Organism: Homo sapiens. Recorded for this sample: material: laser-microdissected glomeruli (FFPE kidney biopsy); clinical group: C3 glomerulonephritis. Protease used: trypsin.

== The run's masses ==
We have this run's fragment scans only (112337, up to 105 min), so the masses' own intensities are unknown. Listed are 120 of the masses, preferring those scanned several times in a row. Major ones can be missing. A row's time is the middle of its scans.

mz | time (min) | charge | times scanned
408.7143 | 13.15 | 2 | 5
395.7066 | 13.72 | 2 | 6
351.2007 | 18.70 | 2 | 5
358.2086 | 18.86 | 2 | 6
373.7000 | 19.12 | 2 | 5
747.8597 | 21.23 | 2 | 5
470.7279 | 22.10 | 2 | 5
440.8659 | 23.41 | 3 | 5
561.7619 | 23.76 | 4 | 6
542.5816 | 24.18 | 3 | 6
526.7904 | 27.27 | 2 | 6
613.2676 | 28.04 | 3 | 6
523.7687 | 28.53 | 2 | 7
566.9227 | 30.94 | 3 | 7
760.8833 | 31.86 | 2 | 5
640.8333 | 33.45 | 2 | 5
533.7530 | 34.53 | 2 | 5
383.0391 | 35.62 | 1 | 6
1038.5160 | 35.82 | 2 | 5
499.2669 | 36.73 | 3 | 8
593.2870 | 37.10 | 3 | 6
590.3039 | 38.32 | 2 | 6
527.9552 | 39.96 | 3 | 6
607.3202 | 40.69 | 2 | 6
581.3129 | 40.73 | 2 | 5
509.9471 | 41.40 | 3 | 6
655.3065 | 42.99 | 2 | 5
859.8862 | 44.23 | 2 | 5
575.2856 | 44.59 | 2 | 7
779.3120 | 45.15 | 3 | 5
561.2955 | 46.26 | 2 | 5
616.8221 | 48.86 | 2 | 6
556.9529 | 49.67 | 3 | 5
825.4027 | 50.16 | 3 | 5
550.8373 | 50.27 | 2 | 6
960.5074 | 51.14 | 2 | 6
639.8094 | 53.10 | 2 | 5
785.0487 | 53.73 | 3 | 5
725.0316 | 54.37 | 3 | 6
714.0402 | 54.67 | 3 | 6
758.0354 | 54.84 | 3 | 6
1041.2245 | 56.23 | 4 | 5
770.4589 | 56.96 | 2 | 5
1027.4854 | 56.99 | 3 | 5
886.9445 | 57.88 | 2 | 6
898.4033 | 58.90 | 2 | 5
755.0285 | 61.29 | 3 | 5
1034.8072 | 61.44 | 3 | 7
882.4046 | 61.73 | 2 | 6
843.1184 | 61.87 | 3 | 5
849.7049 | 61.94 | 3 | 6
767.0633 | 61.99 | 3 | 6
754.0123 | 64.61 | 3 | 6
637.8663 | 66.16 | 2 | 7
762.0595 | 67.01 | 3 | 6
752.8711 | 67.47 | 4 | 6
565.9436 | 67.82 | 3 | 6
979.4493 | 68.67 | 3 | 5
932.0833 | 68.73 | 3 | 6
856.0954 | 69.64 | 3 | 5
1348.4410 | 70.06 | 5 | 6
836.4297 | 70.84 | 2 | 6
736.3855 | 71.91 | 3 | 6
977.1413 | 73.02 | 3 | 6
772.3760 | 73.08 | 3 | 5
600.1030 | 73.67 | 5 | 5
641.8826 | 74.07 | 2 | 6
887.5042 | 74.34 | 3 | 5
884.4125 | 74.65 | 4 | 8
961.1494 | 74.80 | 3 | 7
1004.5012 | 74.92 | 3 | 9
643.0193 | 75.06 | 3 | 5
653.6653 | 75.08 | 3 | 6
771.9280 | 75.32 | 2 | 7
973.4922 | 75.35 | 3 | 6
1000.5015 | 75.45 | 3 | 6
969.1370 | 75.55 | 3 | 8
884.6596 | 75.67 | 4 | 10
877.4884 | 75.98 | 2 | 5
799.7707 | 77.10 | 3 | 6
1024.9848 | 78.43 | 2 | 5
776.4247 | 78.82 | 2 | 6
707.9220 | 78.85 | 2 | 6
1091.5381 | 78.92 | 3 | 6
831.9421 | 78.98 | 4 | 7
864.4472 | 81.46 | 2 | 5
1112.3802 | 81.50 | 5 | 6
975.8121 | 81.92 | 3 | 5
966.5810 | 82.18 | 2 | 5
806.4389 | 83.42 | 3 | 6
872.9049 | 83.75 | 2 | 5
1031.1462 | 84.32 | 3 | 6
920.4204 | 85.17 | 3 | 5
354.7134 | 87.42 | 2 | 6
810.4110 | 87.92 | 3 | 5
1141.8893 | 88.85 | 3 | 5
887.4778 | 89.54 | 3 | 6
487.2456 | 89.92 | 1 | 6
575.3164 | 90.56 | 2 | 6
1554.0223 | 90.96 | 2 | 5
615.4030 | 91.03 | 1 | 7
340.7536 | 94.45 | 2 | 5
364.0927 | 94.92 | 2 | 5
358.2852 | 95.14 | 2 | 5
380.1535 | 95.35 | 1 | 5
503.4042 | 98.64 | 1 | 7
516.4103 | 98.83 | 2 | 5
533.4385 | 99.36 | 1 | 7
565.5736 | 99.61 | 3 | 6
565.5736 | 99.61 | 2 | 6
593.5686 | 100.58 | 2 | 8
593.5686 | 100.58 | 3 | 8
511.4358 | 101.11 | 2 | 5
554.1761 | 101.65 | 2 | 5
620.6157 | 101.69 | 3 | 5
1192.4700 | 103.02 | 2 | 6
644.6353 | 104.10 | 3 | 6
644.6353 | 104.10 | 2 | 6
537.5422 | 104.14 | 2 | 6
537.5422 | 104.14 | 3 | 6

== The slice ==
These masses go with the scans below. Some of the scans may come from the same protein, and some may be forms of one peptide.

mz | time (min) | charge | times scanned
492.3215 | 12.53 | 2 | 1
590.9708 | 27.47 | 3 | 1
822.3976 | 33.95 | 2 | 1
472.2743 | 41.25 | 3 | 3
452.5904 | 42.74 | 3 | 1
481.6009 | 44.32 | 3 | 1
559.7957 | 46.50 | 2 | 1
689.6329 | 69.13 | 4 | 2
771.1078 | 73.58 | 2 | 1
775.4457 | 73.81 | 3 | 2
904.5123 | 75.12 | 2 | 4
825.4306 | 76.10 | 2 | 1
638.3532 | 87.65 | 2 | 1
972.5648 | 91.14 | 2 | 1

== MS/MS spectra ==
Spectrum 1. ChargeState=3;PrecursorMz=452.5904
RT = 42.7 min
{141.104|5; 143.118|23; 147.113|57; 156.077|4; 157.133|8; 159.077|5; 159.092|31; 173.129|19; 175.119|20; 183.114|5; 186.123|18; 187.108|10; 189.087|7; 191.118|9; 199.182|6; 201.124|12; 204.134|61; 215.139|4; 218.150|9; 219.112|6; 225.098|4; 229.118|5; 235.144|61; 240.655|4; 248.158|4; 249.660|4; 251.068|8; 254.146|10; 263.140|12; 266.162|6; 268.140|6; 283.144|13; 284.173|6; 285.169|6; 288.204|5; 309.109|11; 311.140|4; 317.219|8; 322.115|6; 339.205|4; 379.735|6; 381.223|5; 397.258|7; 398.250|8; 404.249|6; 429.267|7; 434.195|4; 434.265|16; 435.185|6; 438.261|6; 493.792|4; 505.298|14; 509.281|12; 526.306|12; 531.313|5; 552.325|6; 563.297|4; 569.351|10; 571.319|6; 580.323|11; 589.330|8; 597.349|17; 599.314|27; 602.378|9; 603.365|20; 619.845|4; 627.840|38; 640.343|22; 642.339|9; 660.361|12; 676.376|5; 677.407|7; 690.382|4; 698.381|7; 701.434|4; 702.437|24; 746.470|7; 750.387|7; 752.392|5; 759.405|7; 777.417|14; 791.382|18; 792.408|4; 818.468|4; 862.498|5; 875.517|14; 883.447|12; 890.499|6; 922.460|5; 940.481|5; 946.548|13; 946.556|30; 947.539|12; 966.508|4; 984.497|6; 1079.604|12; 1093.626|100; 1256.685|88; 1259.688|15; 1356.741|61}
Ions assigned: 147.113 y1; 204.134 y2; 317.219 y3; 404.249 y4; 505.298 y5; 746.470 y7; 875.517 y8; 438.261 y8^2; 946.556 y9; 1093.626 y10; 1256.685 y11; 263.140 b2; 752.392 b6; 186.123 y2-H2O; 187.108 y2-NH3; 619.845 y11-H2O^2; 235.144 a2
Proposed peptide: VYFAEK(+14.02)VTSLGK
How sure: 90%

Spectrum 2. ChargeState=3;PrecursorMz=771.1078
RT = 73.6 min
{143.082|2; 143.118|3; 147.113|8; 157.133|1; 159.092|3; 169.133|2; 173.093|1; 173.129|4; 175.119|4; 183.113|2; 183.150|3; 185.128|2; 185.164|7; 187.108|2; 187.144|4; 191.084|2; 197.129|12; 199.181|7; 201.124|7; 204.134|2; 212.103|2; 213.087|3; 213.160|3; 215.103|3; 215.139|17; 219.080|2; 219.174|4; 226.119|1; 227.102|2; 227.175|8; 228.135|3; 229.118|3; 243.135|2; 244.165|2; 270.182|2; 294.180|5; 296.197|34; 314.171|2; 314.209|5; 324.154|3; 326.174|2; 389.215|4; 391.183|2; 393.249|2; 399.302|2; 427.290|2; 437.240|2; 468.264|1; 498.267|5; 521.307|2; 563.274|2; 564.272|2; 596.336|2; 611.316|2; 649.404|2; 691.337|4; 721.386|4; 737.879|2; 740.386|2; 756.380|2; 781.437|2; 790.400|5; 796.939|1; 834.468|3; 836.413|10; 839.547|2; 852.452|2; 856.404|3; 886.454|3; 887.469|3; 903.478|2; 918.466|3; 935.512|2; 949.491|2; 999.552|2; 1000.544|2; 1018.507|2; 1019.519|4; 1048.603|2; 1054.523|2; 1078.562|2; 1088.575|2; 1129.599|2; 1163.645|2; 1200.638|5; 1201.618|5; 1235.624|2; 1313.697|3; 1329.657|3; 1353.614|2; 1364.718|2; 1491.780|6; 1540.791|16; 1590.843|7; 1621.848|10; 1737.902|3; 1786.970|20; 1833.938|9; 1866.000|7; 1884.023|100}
Ions assigned: 147.113 y1; 294.180 y2; 393.249 y3; 197.129 y3^2; 521.307 y4; 649.404 y5; 468.264 y8^2; 1048.603 y9; 1163.645 y10; 1786.970 y16; 1884.023 y17; 215.139 b2; 314.209 b3; 427.290 b4; 1866.000 y17-H2O; 296.197 b3-H2O; 187.144 a2; 173.129 int(TV-CO); 183.113 int(TV-H2O); 185.164 int(VL-CO); 201.124 int(TV); 213.160 int(VL); 227.102 int(PE); 228.135 int(NL); 229.118 int(LD); 243.135 int(EL); 324.154 int(PPE); 437.240 int(LPPE)
Proposed peptide: LTVLPPELGNLDLTGQKQVFK isolated at M+1
How sure: 99%

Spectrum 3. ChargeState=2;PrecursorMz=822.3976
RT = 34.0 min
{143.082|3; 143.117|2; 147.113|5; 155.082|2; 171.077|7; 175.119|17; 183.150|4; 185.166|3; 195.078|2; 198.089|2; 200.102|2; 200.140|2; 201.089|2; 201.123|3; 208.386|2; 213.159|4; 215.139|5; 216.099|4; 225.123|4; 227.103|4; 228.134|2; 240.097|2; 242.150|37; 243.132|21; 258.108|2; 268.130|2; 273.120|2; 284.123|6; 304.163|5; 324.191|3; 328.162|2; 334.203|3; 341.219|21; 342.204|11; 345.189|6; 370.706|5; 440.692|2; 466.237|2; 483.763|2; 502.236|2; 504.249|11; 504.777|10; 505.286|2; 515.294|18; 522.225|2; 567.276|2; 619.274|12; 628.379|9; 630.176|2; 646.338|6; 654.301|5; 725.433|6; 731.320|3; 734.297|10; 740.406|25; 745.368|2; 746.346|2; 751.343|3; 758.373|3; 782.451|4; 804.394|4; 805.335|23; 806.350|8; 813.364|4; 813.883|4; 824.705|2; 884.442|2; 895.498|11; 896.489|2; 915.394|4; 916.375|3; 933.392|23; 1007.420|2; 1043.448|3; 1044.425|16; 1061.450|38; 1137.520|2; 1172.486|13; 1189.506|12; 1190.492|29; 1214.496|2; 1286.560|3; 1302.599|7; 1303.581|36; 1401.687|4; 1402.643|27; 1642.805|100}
Ions assigned: 175.119 y1; 304.163 y2; 619.274 y5; 734.297 y6; 805.335 y7; 933.392 y8; 1061.450 y9; 1190.492 y10; 1303.581 y11; 1402.643 y12; 242.150 b2; 341.219 b3; 916.375 y8-NH3; 1043.448 y9-H2O; 1044.425 y9-NH3; 522.225 y9-H2O^2; 1172.486 y10-H2O; 1286.560 y11-NH3; 225.123 b2-NH3; 324.191 b3-NH3; 813.883 p-NH3^2; 185.166 int(VL-CO); 200.102 int(QA); 200.140 int(QV-CO); 201.089 int(AE); 213.159 int(VL); 228.134 int(QV); 258.108 int(Q(+0.98)Q); 328.162 int(QQA); 342.204 int(VLQ(+0.98))
Proposed peptide: IQVLQ(+0.98)QQADDAEER
How sure: 95%

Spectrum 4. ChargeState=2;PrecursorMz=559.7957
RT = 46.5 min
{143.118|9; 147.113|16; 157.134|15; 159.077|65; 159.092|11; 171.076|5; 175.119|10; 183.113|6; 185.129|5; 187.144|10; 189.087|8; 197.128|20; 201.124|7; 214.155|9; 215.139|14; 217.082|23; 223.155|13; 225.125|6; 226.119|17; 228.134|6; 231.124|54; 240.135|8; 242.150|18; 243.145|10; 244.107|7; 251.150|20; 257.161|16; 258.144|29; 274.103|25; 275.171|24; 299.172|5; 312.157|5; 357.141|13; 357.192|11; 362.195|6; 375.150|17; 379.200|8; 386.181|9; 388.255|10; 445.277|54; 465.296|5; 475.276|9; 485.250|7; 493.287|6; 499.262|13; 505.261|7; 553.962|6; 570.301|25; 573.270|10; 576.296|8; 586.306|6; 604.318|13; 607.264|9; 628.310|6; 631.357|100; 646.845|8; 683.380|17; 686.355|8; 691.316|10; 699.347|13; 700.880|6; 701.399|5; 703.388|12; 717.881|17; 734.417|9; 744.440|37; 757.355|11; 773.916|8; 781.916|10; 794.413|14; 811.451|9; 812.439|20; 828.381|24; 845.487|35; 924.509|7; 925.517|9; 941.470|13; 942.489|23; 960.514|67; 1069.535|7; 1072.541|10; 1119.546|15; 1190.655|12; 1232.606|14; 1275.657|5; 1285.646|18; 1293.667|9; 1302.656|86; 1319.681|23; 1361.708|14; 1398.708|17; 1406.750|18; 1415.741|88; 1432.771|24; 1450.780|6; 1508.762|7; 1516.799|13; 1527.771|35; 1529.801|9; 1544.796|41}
Ions assigned: 147.113 y1; 275.171 y2; 388.255 y3; 445.277 y4; 631.357 y5; 744.440 y6; 845.487 y7; 960.514 y8; 159.077 b2; 274.103 b3; 375.150 b4; 257.161 y2-H2O; 258.144 y2-NH3; 357.141 b4-H2O; 299.172 int(GIQ); 357.192 int(LWG); 485.250 int(WGIQ); 159.092 imm(W)
Proposed peptide: SADTLWGIQK
How sure: 99%

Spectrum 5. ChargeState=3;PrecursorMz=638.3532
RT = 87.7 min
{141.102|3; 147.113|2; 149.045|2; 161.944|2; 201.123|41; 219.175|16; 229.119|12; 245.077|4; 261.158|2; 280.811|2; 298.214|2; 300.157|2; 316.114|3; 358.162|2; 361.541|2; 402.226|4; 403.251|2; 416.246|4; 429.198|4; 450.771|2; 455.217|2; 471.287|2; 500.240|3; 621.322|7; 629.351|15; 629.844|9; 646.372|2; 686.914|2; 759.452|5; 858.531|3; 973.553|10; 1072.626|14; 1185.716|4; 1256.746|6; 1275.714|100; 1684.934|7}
Ions assigned: 147.113 y1; 646.372 y5; 759.452 y6; 858.531 y7; 973.553 y8; 1072.626 y9; 1185.716 y10; 1256.746 y11; 1684.934 y15; 229.119 b2; 300.157 b3; 629.351 y5-NH3; 201.123 a2; 245.077 int(DE); 298.214 int(LAL); 316.114 int(ADE); 358.162 int(DEL); 429.198 int(LADE)
Proposed peptide: DLADELALVDVIEDK(+14.02)LK
How sure: 70%
Also possible: DLADELALVDVIE(+14.02)DKLK (10%); DLADELALVDVIED(+14.02)KLK (5%)

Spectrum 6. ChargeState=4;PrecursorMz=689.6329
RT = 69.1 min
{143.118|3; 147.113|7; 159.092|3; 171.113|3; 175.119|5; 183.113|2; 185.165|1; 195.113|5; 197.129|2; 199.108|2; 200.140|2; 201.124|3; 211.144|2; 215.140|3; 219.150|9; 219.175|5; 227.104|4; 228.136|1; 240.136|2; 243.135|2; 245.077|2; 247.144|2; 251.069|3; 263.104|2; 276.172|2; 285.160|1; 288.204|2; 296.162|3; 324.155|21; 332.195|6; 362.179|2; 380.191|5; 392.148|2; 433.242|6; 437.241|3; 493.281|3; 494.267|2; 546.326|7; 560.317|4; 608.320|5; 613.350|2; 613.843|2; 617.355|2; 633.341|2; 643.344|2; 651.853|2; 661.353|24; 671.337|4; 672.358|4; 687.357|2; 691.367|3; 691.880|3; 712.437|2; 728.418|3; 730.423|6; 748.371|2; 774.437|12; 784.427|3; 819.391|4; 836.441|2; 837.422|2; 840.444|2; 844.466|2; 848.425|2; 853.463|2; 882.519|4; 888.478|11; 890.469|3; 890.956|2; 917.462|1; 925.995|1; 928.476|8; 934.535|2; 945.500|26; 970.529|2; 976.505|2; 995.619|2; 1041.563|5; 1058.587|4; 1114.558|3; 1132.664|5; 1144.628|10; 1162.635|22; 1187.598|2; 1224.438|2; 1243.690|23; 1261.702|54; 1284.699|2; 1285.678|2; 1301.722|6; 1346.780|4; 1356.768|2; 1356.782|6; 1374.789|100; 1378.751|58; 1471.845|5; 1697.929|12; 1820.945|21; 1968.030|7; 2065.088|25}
Ions assigned: 147.113 y1; 332.195 y3; 433.242 y4; 546.326 y5; 661.353 y6; 774.437 y7; 888.478 y8; 945.500 y9; 1058.587 y10; 1284.699 y12; 691.367 y13^2; 243.135 b2; 380.191 b3; 493.281 b4; 247.144 b4^2; 1162.635 b10; 1261.702 b11; 1374.789 b12; 1471.845 b13; 1697.929 b15; 934.535 b17^2; 643.344 y6-H2O; 928.476 y9-NH3; 1041.563 y10-NH3; 362.179 b3-H2O; 1144.628 b10-H2O; 1243.690 b11-H2O; 1356.768 b12-H2O; 925.995 b17-NH3^2; 215.140 a2; 143.118 int(LG-CO); 171.113 int(LG); 183.113 int(TV-H2O); 195.113 int(PP); 199.108 int(PE-CO); 200.140 int(NL-CO); 201.124 int(TV); 211.144 int(LP); 227.104 int(PE); 228.136 int(NL); 324.155 int(PPE); 437.241 int(LPPE)
Proposed peptide: ELHIQGNRLTVLPPELGNLDLTGQK
How sure: 99%

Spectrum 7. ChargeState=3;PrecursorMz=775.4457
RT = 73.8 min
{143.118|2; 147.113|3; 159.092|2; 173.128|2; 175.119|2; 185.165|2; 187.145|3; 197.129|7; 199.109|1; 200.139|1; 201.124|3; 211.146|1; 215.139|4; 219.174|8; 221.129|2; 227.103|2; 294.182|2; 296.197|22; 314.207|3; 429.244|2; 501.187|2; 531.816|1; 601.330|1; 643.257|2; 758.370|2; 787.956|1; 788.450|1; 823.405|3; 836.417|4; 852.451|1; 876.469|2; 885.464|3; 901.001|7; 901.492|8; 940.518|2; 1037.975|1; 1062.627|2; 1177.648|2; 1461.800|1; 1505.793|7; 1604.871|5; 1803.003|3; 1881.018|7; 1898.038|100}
Ions assigned: 147.113 y1; 294.182 y2; 197.129 y3^2; 1062.627 y9; 531.816 y9^2; 1177.648 y10; 1461.800 y13; 787.956 y14^2; 901.001 y16^2; 1898.038 y17; 215.139 b2; 314.207 b3; 1881.018 y17-NH3; 940.518 y17-H2O^2; 296.197 b3-H2O; 187.145 a2; 173.128 int(TV-CO); 199.109 int(PE-CO); 201.124 int(TV); 211.146 int(LP); 227.103 int(PE); 429.244 int(TGQK(+14.02))
Proposed peptide: LTVLPPELGNLDLTGQK(+14.02)QVFK
How sure: 65%

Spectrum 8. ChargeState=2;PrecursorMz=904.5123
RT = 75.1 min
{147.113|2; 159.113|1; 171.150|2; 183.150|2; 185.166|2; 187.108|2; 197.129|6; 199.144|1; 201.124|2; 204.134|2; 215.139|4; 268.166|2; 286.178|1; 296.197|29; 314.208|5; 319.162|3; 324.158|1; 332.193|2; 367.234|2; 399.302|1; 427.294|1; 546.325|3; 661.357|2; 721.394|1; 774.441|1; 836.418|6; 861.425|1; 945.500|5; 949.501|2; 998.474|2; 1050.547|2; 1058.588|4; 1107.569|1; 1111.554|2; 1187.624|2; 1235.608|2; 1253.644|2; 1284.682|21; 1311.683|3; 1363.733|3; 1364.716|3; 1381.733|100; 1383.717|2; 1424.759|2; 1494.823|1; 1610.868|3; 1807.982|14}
Compared with scan 6, the neutral mass is about 947.49 Da lighter. Recurring here: that scan's y1, y3, y5, y6, y7, y9, y10 and y12. Moved by the same mass: that scan's b10 to 215.139 (b2 here), b11 to 314.208 (b3 here), b12 to 427.294 (b4 here).
Ions assigned: 147.113 y1; 332.193 y3; 546.325 y5; 661.357 y6; 774.441 y7; 945.500 y9; 1058.588 y10; 1187.624 y11; 1284.682 y12; 1381.733 y13; 1494.823 y14; 215.139 b2; 314.208 b3; 427.294 b4; 1363.733 y13-H2O; 1364.716 y13-NH3; 197.129 b2-H2O; 296.197 b3-H2O; 201.124 int(TV); 324.158 int(PPE)
Proposed peptide: LTVLPPELGNLDLTGQK
How sure: 98%

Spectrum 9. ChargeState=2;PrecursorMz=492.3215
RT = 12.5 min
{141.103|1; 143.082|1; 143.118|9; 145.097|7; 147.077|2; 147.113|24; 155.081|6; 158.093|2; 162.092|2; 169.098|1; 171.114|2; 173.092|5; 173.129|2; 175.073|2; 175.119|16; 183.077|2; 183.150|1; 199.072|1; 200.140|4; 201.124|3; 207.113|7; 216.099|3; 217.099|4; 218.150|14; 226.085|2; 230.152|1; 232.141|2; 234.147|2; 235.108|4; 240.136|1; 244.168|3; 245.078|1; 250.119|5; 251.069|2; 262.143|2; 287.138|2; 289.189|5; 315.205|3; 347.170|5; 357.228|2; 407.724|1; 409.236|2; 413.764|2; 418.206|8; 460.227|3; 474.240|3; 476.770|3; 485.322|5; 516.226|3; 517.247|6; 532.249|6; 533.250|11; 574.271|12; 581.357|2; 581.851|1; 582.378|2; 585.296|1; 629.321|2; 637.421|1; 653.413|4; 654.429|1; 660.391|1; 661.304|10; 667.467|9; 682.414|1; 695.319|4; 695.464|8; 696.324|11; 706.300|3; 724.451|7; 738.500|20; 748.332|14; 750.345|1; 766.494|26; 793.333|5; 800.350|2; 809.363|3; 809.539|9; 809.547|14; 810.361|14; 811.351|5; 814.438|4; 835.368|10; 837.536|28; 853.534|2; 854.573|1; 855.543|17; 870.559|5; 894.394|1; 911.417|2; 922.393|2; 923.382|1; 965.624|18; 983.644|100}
Ions assigned: 147.113 y1; 218.150 y2; 289.189 y3; 870.559 y8; 201.124 b2; 357.228 b3; 485.322 b4; 582.378 b5; 695.464 b6; 766.494 b7; 837.536 b8; 200.140 y2-H2O; 853.534 y8-NH3; 173.129 a2; 667.467 a6; 738.500 a7; 809.539 a8; 983.644 p
Proposed peptide: ISRKPLAAK
How sure: 99%
Probably mixed in: FSSSGGGGGGGR, charge 2, m/z 491.72; its peaks: 175.119 y1; 232.141 y2; 235.108 b2; 460.227 y6; 517.247 y7; 574.271 y8; 661.304 y9; 748.332 y10; 835.368 y11

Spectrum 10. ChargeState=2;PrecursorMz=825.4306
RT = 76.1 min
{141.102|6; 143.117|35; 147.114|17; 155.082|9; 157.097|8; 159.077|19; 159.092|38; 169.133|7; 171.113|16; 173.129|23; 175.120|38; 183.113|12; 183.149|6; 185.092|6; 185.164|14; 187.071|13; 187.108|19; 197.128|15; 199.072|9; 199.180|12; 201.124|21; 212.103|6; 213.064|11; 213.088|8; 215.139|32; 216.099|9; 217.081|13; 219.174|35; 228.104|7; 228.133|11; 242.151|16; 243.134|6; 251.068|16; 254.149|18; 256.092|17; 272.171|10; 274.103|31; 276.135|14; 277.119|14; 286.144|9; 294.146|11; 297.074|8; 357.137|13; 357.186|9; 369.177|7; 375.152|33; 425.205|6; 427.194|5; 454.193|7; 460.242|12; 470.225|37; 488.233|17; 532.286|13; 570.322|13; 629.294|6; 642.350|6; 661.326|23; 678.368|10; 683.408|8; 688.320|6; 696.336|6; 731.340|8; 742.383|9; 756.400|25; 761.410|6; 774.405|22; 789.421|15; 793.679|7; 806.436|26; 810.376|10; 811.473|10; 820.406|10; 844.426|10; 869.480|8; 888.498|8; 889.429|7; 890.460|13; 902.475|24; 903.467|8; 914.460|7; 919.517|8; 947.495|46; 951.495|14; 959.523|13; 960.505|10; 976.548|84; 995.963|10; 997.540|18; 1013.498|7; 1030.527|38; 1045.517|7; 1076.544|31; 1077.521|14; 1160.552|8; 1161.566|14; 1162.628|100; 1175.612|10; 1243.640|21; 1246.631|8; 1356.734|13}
Compared with scan 4, the neutral mass is about 531.27 Da heavier. Shared peaks include scan 4's b2, b3 and b4. Moved by the same mass: scan 4's y2 to 806.436 (y6 here), y3 to 919.517 (y7 here), y4 to 976.548 (y8 here), y5 to 1162.628 (y9 here).
Ions assigned: 294.146 y2; 806.436 y6; 919.517 y7; 976.548 y8; 1162.628 y9; 159.077 b2; 274.103 b3; 375.152 b4; 488.233 b5; 731.340 b7; 844.426 b8; 1243.640 b11; 1356.734 b12; 276.135 y2-H2O; 277.119 y2-NH3; 789.421 y6-NH3; 959.523 y8-NH3; 256.092 b3-H2O; 357.137 b4-H2O; 470.225 b5-H2O; 460.242 a5; 159.092 imm(W)
Proposed peptide: SADTLWGIQK(+14.02)ELQF
How sure: 75%
Also possible: SADTLWGIQKE(+14.02)LQF (15%)

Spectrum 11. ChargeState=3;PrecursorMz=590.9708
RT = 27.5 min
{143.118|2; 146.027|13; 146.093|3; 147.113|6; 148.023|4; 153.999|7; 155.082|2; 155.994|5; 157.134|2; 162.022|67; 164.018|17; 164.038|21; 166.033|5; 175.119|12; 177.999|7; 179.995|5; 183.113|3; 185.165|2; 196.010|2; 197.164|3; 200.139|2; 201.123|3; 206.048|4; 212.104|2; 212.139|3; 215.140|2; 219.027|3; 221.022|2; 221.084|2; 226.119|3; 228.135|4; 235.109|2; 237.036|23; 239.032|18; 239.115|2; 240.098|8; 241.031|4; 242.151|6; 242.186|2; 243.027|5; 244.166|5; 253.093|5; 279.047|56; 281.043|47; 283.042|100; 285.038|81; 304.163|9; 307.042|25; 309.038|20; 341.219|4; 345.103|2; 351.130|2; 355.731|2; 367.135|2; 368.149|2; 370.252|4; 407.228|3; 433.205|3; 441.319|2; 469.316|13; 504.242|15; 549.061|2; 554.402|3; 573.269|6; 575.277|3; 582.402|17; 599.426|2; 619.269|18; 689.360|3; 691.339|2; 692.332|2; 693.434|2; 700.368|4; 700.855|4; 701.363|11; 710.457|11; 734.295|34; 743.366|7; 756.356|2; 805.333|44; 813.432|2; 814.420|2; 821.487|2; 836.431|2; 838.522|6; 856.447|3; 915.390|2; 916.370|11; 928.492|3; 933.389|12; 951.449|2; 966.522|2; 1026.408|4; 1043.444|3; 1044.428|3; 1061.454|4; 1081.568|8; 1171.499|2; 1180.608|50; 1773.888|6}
Relative to scan 3, this peptide measures about 127.11 Da heavier. The peaks in common include that scan's y1, y2, y5, y6, y7, y8 and y9.
Ions assigned: 175.119 y1; 304.163 y2; 433.205 y3; 504.242 y4; 619.269 y5; 734.295 y6; 805.333 y7; 933.389 y8; 1061.454 y9; 242.186 b2; 370.252 b3; 469.316 b4; 582.402 b5; 710.457 b6; 355.731 b6^2; 838.522 b7; 915.390 y8-H2O; 916.370 y8-NH3; 1043.444 y9-H2O; 1044.428 y9-NH3; 1171.499 y10-H2O; 692.332 y12-H2O^2; 756.356 y13-H2O^2; 693.434 b6-NH3; 821.487 b7-NH3; 441.319 a4; 554.402 a5; 341.219 int(IQV)
Proposed peptide: KIQVLQQQADDAEER
How sure: 98%

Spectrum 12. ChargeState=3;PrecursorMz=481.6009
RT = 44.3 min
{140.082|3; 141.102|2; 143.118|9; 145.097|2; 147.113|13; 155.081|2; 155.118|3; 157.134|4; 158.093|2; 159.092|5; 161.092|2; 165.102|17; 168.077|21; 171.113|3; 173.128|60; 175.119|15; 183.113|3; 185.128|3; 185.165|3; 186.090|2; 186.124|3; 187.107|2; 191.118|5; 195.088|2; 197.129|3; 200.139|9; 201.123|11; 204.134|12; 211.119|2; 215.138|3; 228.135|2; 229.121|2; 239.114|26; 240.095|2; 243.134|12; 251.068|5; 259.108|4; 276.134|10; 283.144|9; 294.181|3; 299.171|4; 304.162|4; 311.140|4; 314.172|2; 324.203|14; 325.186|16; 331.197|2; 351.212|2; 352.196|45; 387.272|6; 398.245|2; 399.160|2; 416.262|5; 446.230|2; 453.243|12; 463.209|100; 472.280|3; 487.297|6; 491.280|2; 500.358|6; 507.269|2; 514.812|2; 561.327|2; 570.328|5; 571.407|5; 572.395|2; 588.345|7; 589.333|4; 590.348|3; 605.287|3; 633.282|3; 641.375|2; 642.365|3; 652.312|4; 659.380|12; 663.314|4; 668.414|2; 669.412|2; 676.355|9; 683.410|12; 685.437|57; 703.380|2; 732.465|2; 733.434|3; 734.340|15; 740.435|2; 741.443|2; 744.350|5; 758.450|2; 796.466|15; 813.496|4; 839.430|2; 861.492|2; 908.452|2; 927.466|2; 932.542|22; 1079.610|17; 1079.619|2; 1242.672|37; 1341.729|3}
Ions assigned: 147.113 y1; 204.134 y2; 491.280 y5; 590.348 y6; 732.465 y7; 861.492 y8; 932.542 y9; 1079.610 y10; 1242.672 y11; 1341.729 y12; 201.123 b2; 186.124 y2-H2O; 187.107 y2-NH3; 183.113 b2-H2O; 173.128 a2
Proposed peptide: TVYFAEK(+14.02)VSSLGK
How sure: 85%

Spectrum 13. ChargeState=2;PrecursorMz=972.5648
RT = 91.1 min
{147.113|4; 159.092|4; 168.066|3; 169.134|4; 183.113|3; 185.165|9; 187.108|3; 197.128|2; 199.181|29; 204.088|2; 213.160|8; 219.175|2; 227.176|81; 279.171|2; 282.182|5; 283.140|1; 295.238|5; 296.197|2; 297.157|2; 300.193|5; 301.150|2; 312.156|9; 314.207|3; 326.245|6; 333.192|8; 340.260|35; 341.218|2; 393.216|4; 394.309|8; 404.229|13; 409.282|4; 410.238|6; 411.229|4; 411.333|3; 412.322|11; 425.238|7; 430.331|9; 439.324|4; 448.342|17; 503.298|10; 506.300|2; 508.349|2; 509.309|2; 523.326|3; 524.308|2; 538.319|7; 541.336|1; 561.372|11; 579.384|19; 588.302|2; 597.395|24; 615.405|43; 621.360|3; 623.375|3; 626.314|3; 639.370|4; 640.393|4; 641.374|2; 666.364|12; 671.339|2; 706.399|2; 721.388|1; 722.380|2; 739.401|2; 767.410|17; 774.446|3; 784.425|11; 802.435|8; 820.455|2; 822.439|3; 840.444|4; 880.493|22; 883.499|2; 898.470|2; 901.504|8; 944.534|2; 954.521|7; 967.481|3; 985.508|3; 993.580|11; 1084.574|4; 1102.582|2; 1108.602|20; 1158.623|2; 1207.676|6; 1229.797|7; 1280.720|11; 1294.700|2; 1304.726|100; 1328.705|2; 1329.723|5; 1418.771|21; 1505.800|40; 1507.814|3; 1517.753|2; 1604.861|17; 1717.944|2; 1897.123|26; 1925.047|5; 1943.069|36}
Ions assigned: 147.113 y1; 333.192 y2; 404.229 y3; 503.298 y4; 666.364 y5; 767.410 y6; 880.493 y7; 993.580 y8; 1108.602 y9; 1207.676 y10; 1304.726 y11; 1418.771 y12; 1505.800 y13; 1604.861 y14; 1717.944 y15; 227.176 b2; 340.260 b3; 439.324 b4; 508.349 b5-H2O; 623.375 b6-NH3; 199.181 a2; 411.333 a4; 169.134 int(PV-CO); 185.165 int(IV-CO); 187.108 int(VS); 197.128 int(PV); 213.160 int(IV); 282.182 int(IVS-H2O); 283.140 int(VSN-H2O); 300.193 int(IVS); 301.150 int(VSN); 312.156 int(PVD); 326.245 int(LIV); 425.238 int(PVDI); 639.370 int(PVDILT); 159.092 imm(W)
Proposed peptide: LLIVSNPVDILTYVAWK
How sure: 95%

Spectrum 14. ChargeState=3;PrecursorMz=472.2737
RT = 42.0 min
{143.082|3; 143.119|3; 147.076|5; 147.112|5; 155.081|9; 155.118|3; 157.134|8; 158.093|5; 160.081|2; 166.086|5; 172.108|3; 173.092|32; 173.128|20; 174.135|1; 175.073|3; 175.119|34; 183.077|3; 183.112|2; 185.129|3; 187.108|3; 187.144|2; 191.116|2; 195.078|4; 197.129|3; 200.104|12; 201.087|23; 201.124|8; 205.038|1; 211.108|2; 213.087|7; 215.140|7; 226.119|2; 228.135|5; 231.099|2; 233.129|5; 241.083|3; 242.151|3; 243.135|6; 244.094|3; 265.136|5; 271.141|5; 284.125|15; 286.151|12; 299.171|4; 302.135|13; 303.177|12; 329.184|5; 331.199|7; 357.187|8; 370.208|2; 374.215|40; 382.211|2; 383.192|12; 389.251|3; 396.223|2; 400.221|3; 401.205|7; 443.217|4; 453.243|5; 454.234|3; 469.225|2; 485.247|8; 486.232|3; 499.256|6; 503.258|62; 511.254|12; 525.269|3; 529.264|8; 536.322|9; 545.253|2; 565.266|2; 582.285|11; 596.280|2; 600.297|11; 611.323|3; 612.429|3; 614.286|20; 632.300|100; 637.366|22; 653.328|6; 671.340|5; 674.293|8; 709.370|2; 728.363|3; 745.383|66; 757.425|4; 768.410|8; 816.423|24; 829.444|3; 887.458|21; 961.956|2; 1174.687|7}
Ions assigned: no assignments
Proposed peptide: no reliable match
A peptide near this m/z would explain some peaks: AETVQAALEEAQR, charge 3, m/z 472.58; its peaks: 175.119 y1; 201.087 b2; 302.135 b3; 303.177 y2; 374.215 y3; 401.205 b4; 503.258 y4; 529.264 b5; 600.297 b6; 632.300 y5; 671.340 b7; 745.383 y6; 816.423 y7; 887.458 y8

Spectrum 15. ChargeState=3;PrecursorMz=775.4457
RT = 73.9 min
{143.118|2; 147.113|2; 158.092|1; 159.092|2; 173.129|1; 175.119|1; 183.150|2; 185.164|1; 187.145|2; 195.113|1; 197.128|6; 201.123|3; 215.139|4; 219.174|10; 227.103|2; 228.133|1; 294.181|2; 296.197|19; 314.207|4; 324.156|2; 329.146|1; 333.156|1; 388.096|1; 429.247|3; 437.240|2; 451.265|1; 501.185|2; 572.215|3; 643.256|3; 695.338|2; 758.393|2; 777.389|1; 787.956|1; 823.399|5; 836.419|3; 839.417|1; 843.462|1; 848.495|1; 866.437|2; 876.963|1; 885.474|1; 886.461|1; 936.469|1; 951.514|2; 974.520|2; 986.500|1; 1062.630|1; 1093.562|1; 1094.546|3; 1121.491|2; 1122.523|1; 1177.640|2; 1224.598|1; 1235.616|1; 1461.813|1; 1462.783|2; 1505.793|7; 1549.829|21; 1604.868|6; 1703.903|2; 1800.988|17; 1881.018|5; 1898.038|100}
Against scan 8, this peptide measures about 516.31 Da heavier. Recurring here: that scan's b2, b3 and y1. Shifted by that mass: scan 8's y3 to 848.495 (y7 here), y5 to 1062.630 (y9 here), y9 to 1461.813 (y13 here), y12 to 1800.988 (y16 here), y13 to 1898.038 (y17 here).
Ions assigned: 147.113 y1; 294.181 y2; 197.128 y3^2; 848.495 y7; 1062.630 y9; 1461.813 y13; 787.956 y14^2; 1800.988 y16; 1898.038 y17; 215.139 b2; 314.207 b3; 843.462 y15-H2O^2; 1881.018 y17-NH3; 296.197 b3-H2O; 187.145 a2; 173.129 int(TV-CO); 195.113 int(PP); 201.123 int(TV); 227.103 int(PE); 228.133 int(NL); 324.156 int(PPE); 429.247 int(TGQK(+14.02)); 437.240 int(LPPE)
Proposed peptide: LTVLPPELGNLDLTGQK(+14.02)QVFK
How sure: 70%

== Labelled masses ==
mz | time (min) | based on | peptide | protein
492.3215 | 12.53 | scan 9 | ISRKPLAAK | RSU1
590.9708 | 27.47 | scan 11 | KIQVLQQQADDAEER | TPM3 (or a close relative)
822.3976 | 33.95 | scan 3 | IQVLQ(+0.98)QQADDAEER | TPM3 (or a close relative)
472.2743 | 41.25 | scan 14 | unknown | -
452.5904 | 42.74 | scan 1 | VYFAEK(+14.02)VTSLGK | CRIP2
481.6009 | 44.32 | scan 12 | TVYFAEK(+14.02)VSSLGK | CRIP2
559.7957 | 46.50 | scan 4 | SADTLWGIQK | LDHA
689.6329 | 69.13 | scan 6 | ELHIQGNRLTVLPPELGNLDLTGQK | RSU1
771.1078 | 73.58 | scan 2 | LTVLPPELGNLDLTGQKQVFK isolated at M+1 | RSU1
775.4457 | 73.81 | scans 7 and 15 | LTVLPPELGNLDLTGQK(+14.02)QVFK (uncertain) | RSU1, if the peptide is right
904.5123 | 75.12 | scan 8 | LTVLPPELGNLDLTGQK | RSU1
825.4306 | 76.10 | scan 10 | SADTLWGIQK(+14.02)ELQF (site uncertain) | LDHA
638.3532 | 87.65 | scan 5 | DLADELALVDVIEDK(+14.02)LK (site uncertain) | LDHA
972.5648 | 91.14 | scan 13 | LLIVSNPVDILTYVAWK | LDHA (or a close relative)

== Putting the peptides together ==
- Scans 1 and 12: 2 peptides of Cysteine-rich protein 2 (CRIP2, P52943). These scans cover residues 11-23 and 133-144 of its 208 residues.
- Scans 2, 6, 8 and 9: 4 peptides of Ras suppressor protein 1 (RSU1, Q15404). These scans cover residues 184-212 and 267-275 of its 277 residues. Scans 7 and 15 may belong here too.
- Scans 3 and 11: 2 peptides of Isoform 2 of Tropomyosin alpha-3 chain (TPM3, P06753-2). These scans cover residues 13-27 of its 248 residues. Each could also come from a close relative.
- Scans 4, 5, 10 and 13: 4 peptides of L-lactate dehydrogenase A chain (LDHA, P00338). These scans cover residues 43-59, 133-149 and 319-332 of its 332 residues. 1 of the peptides could also come from a close relative.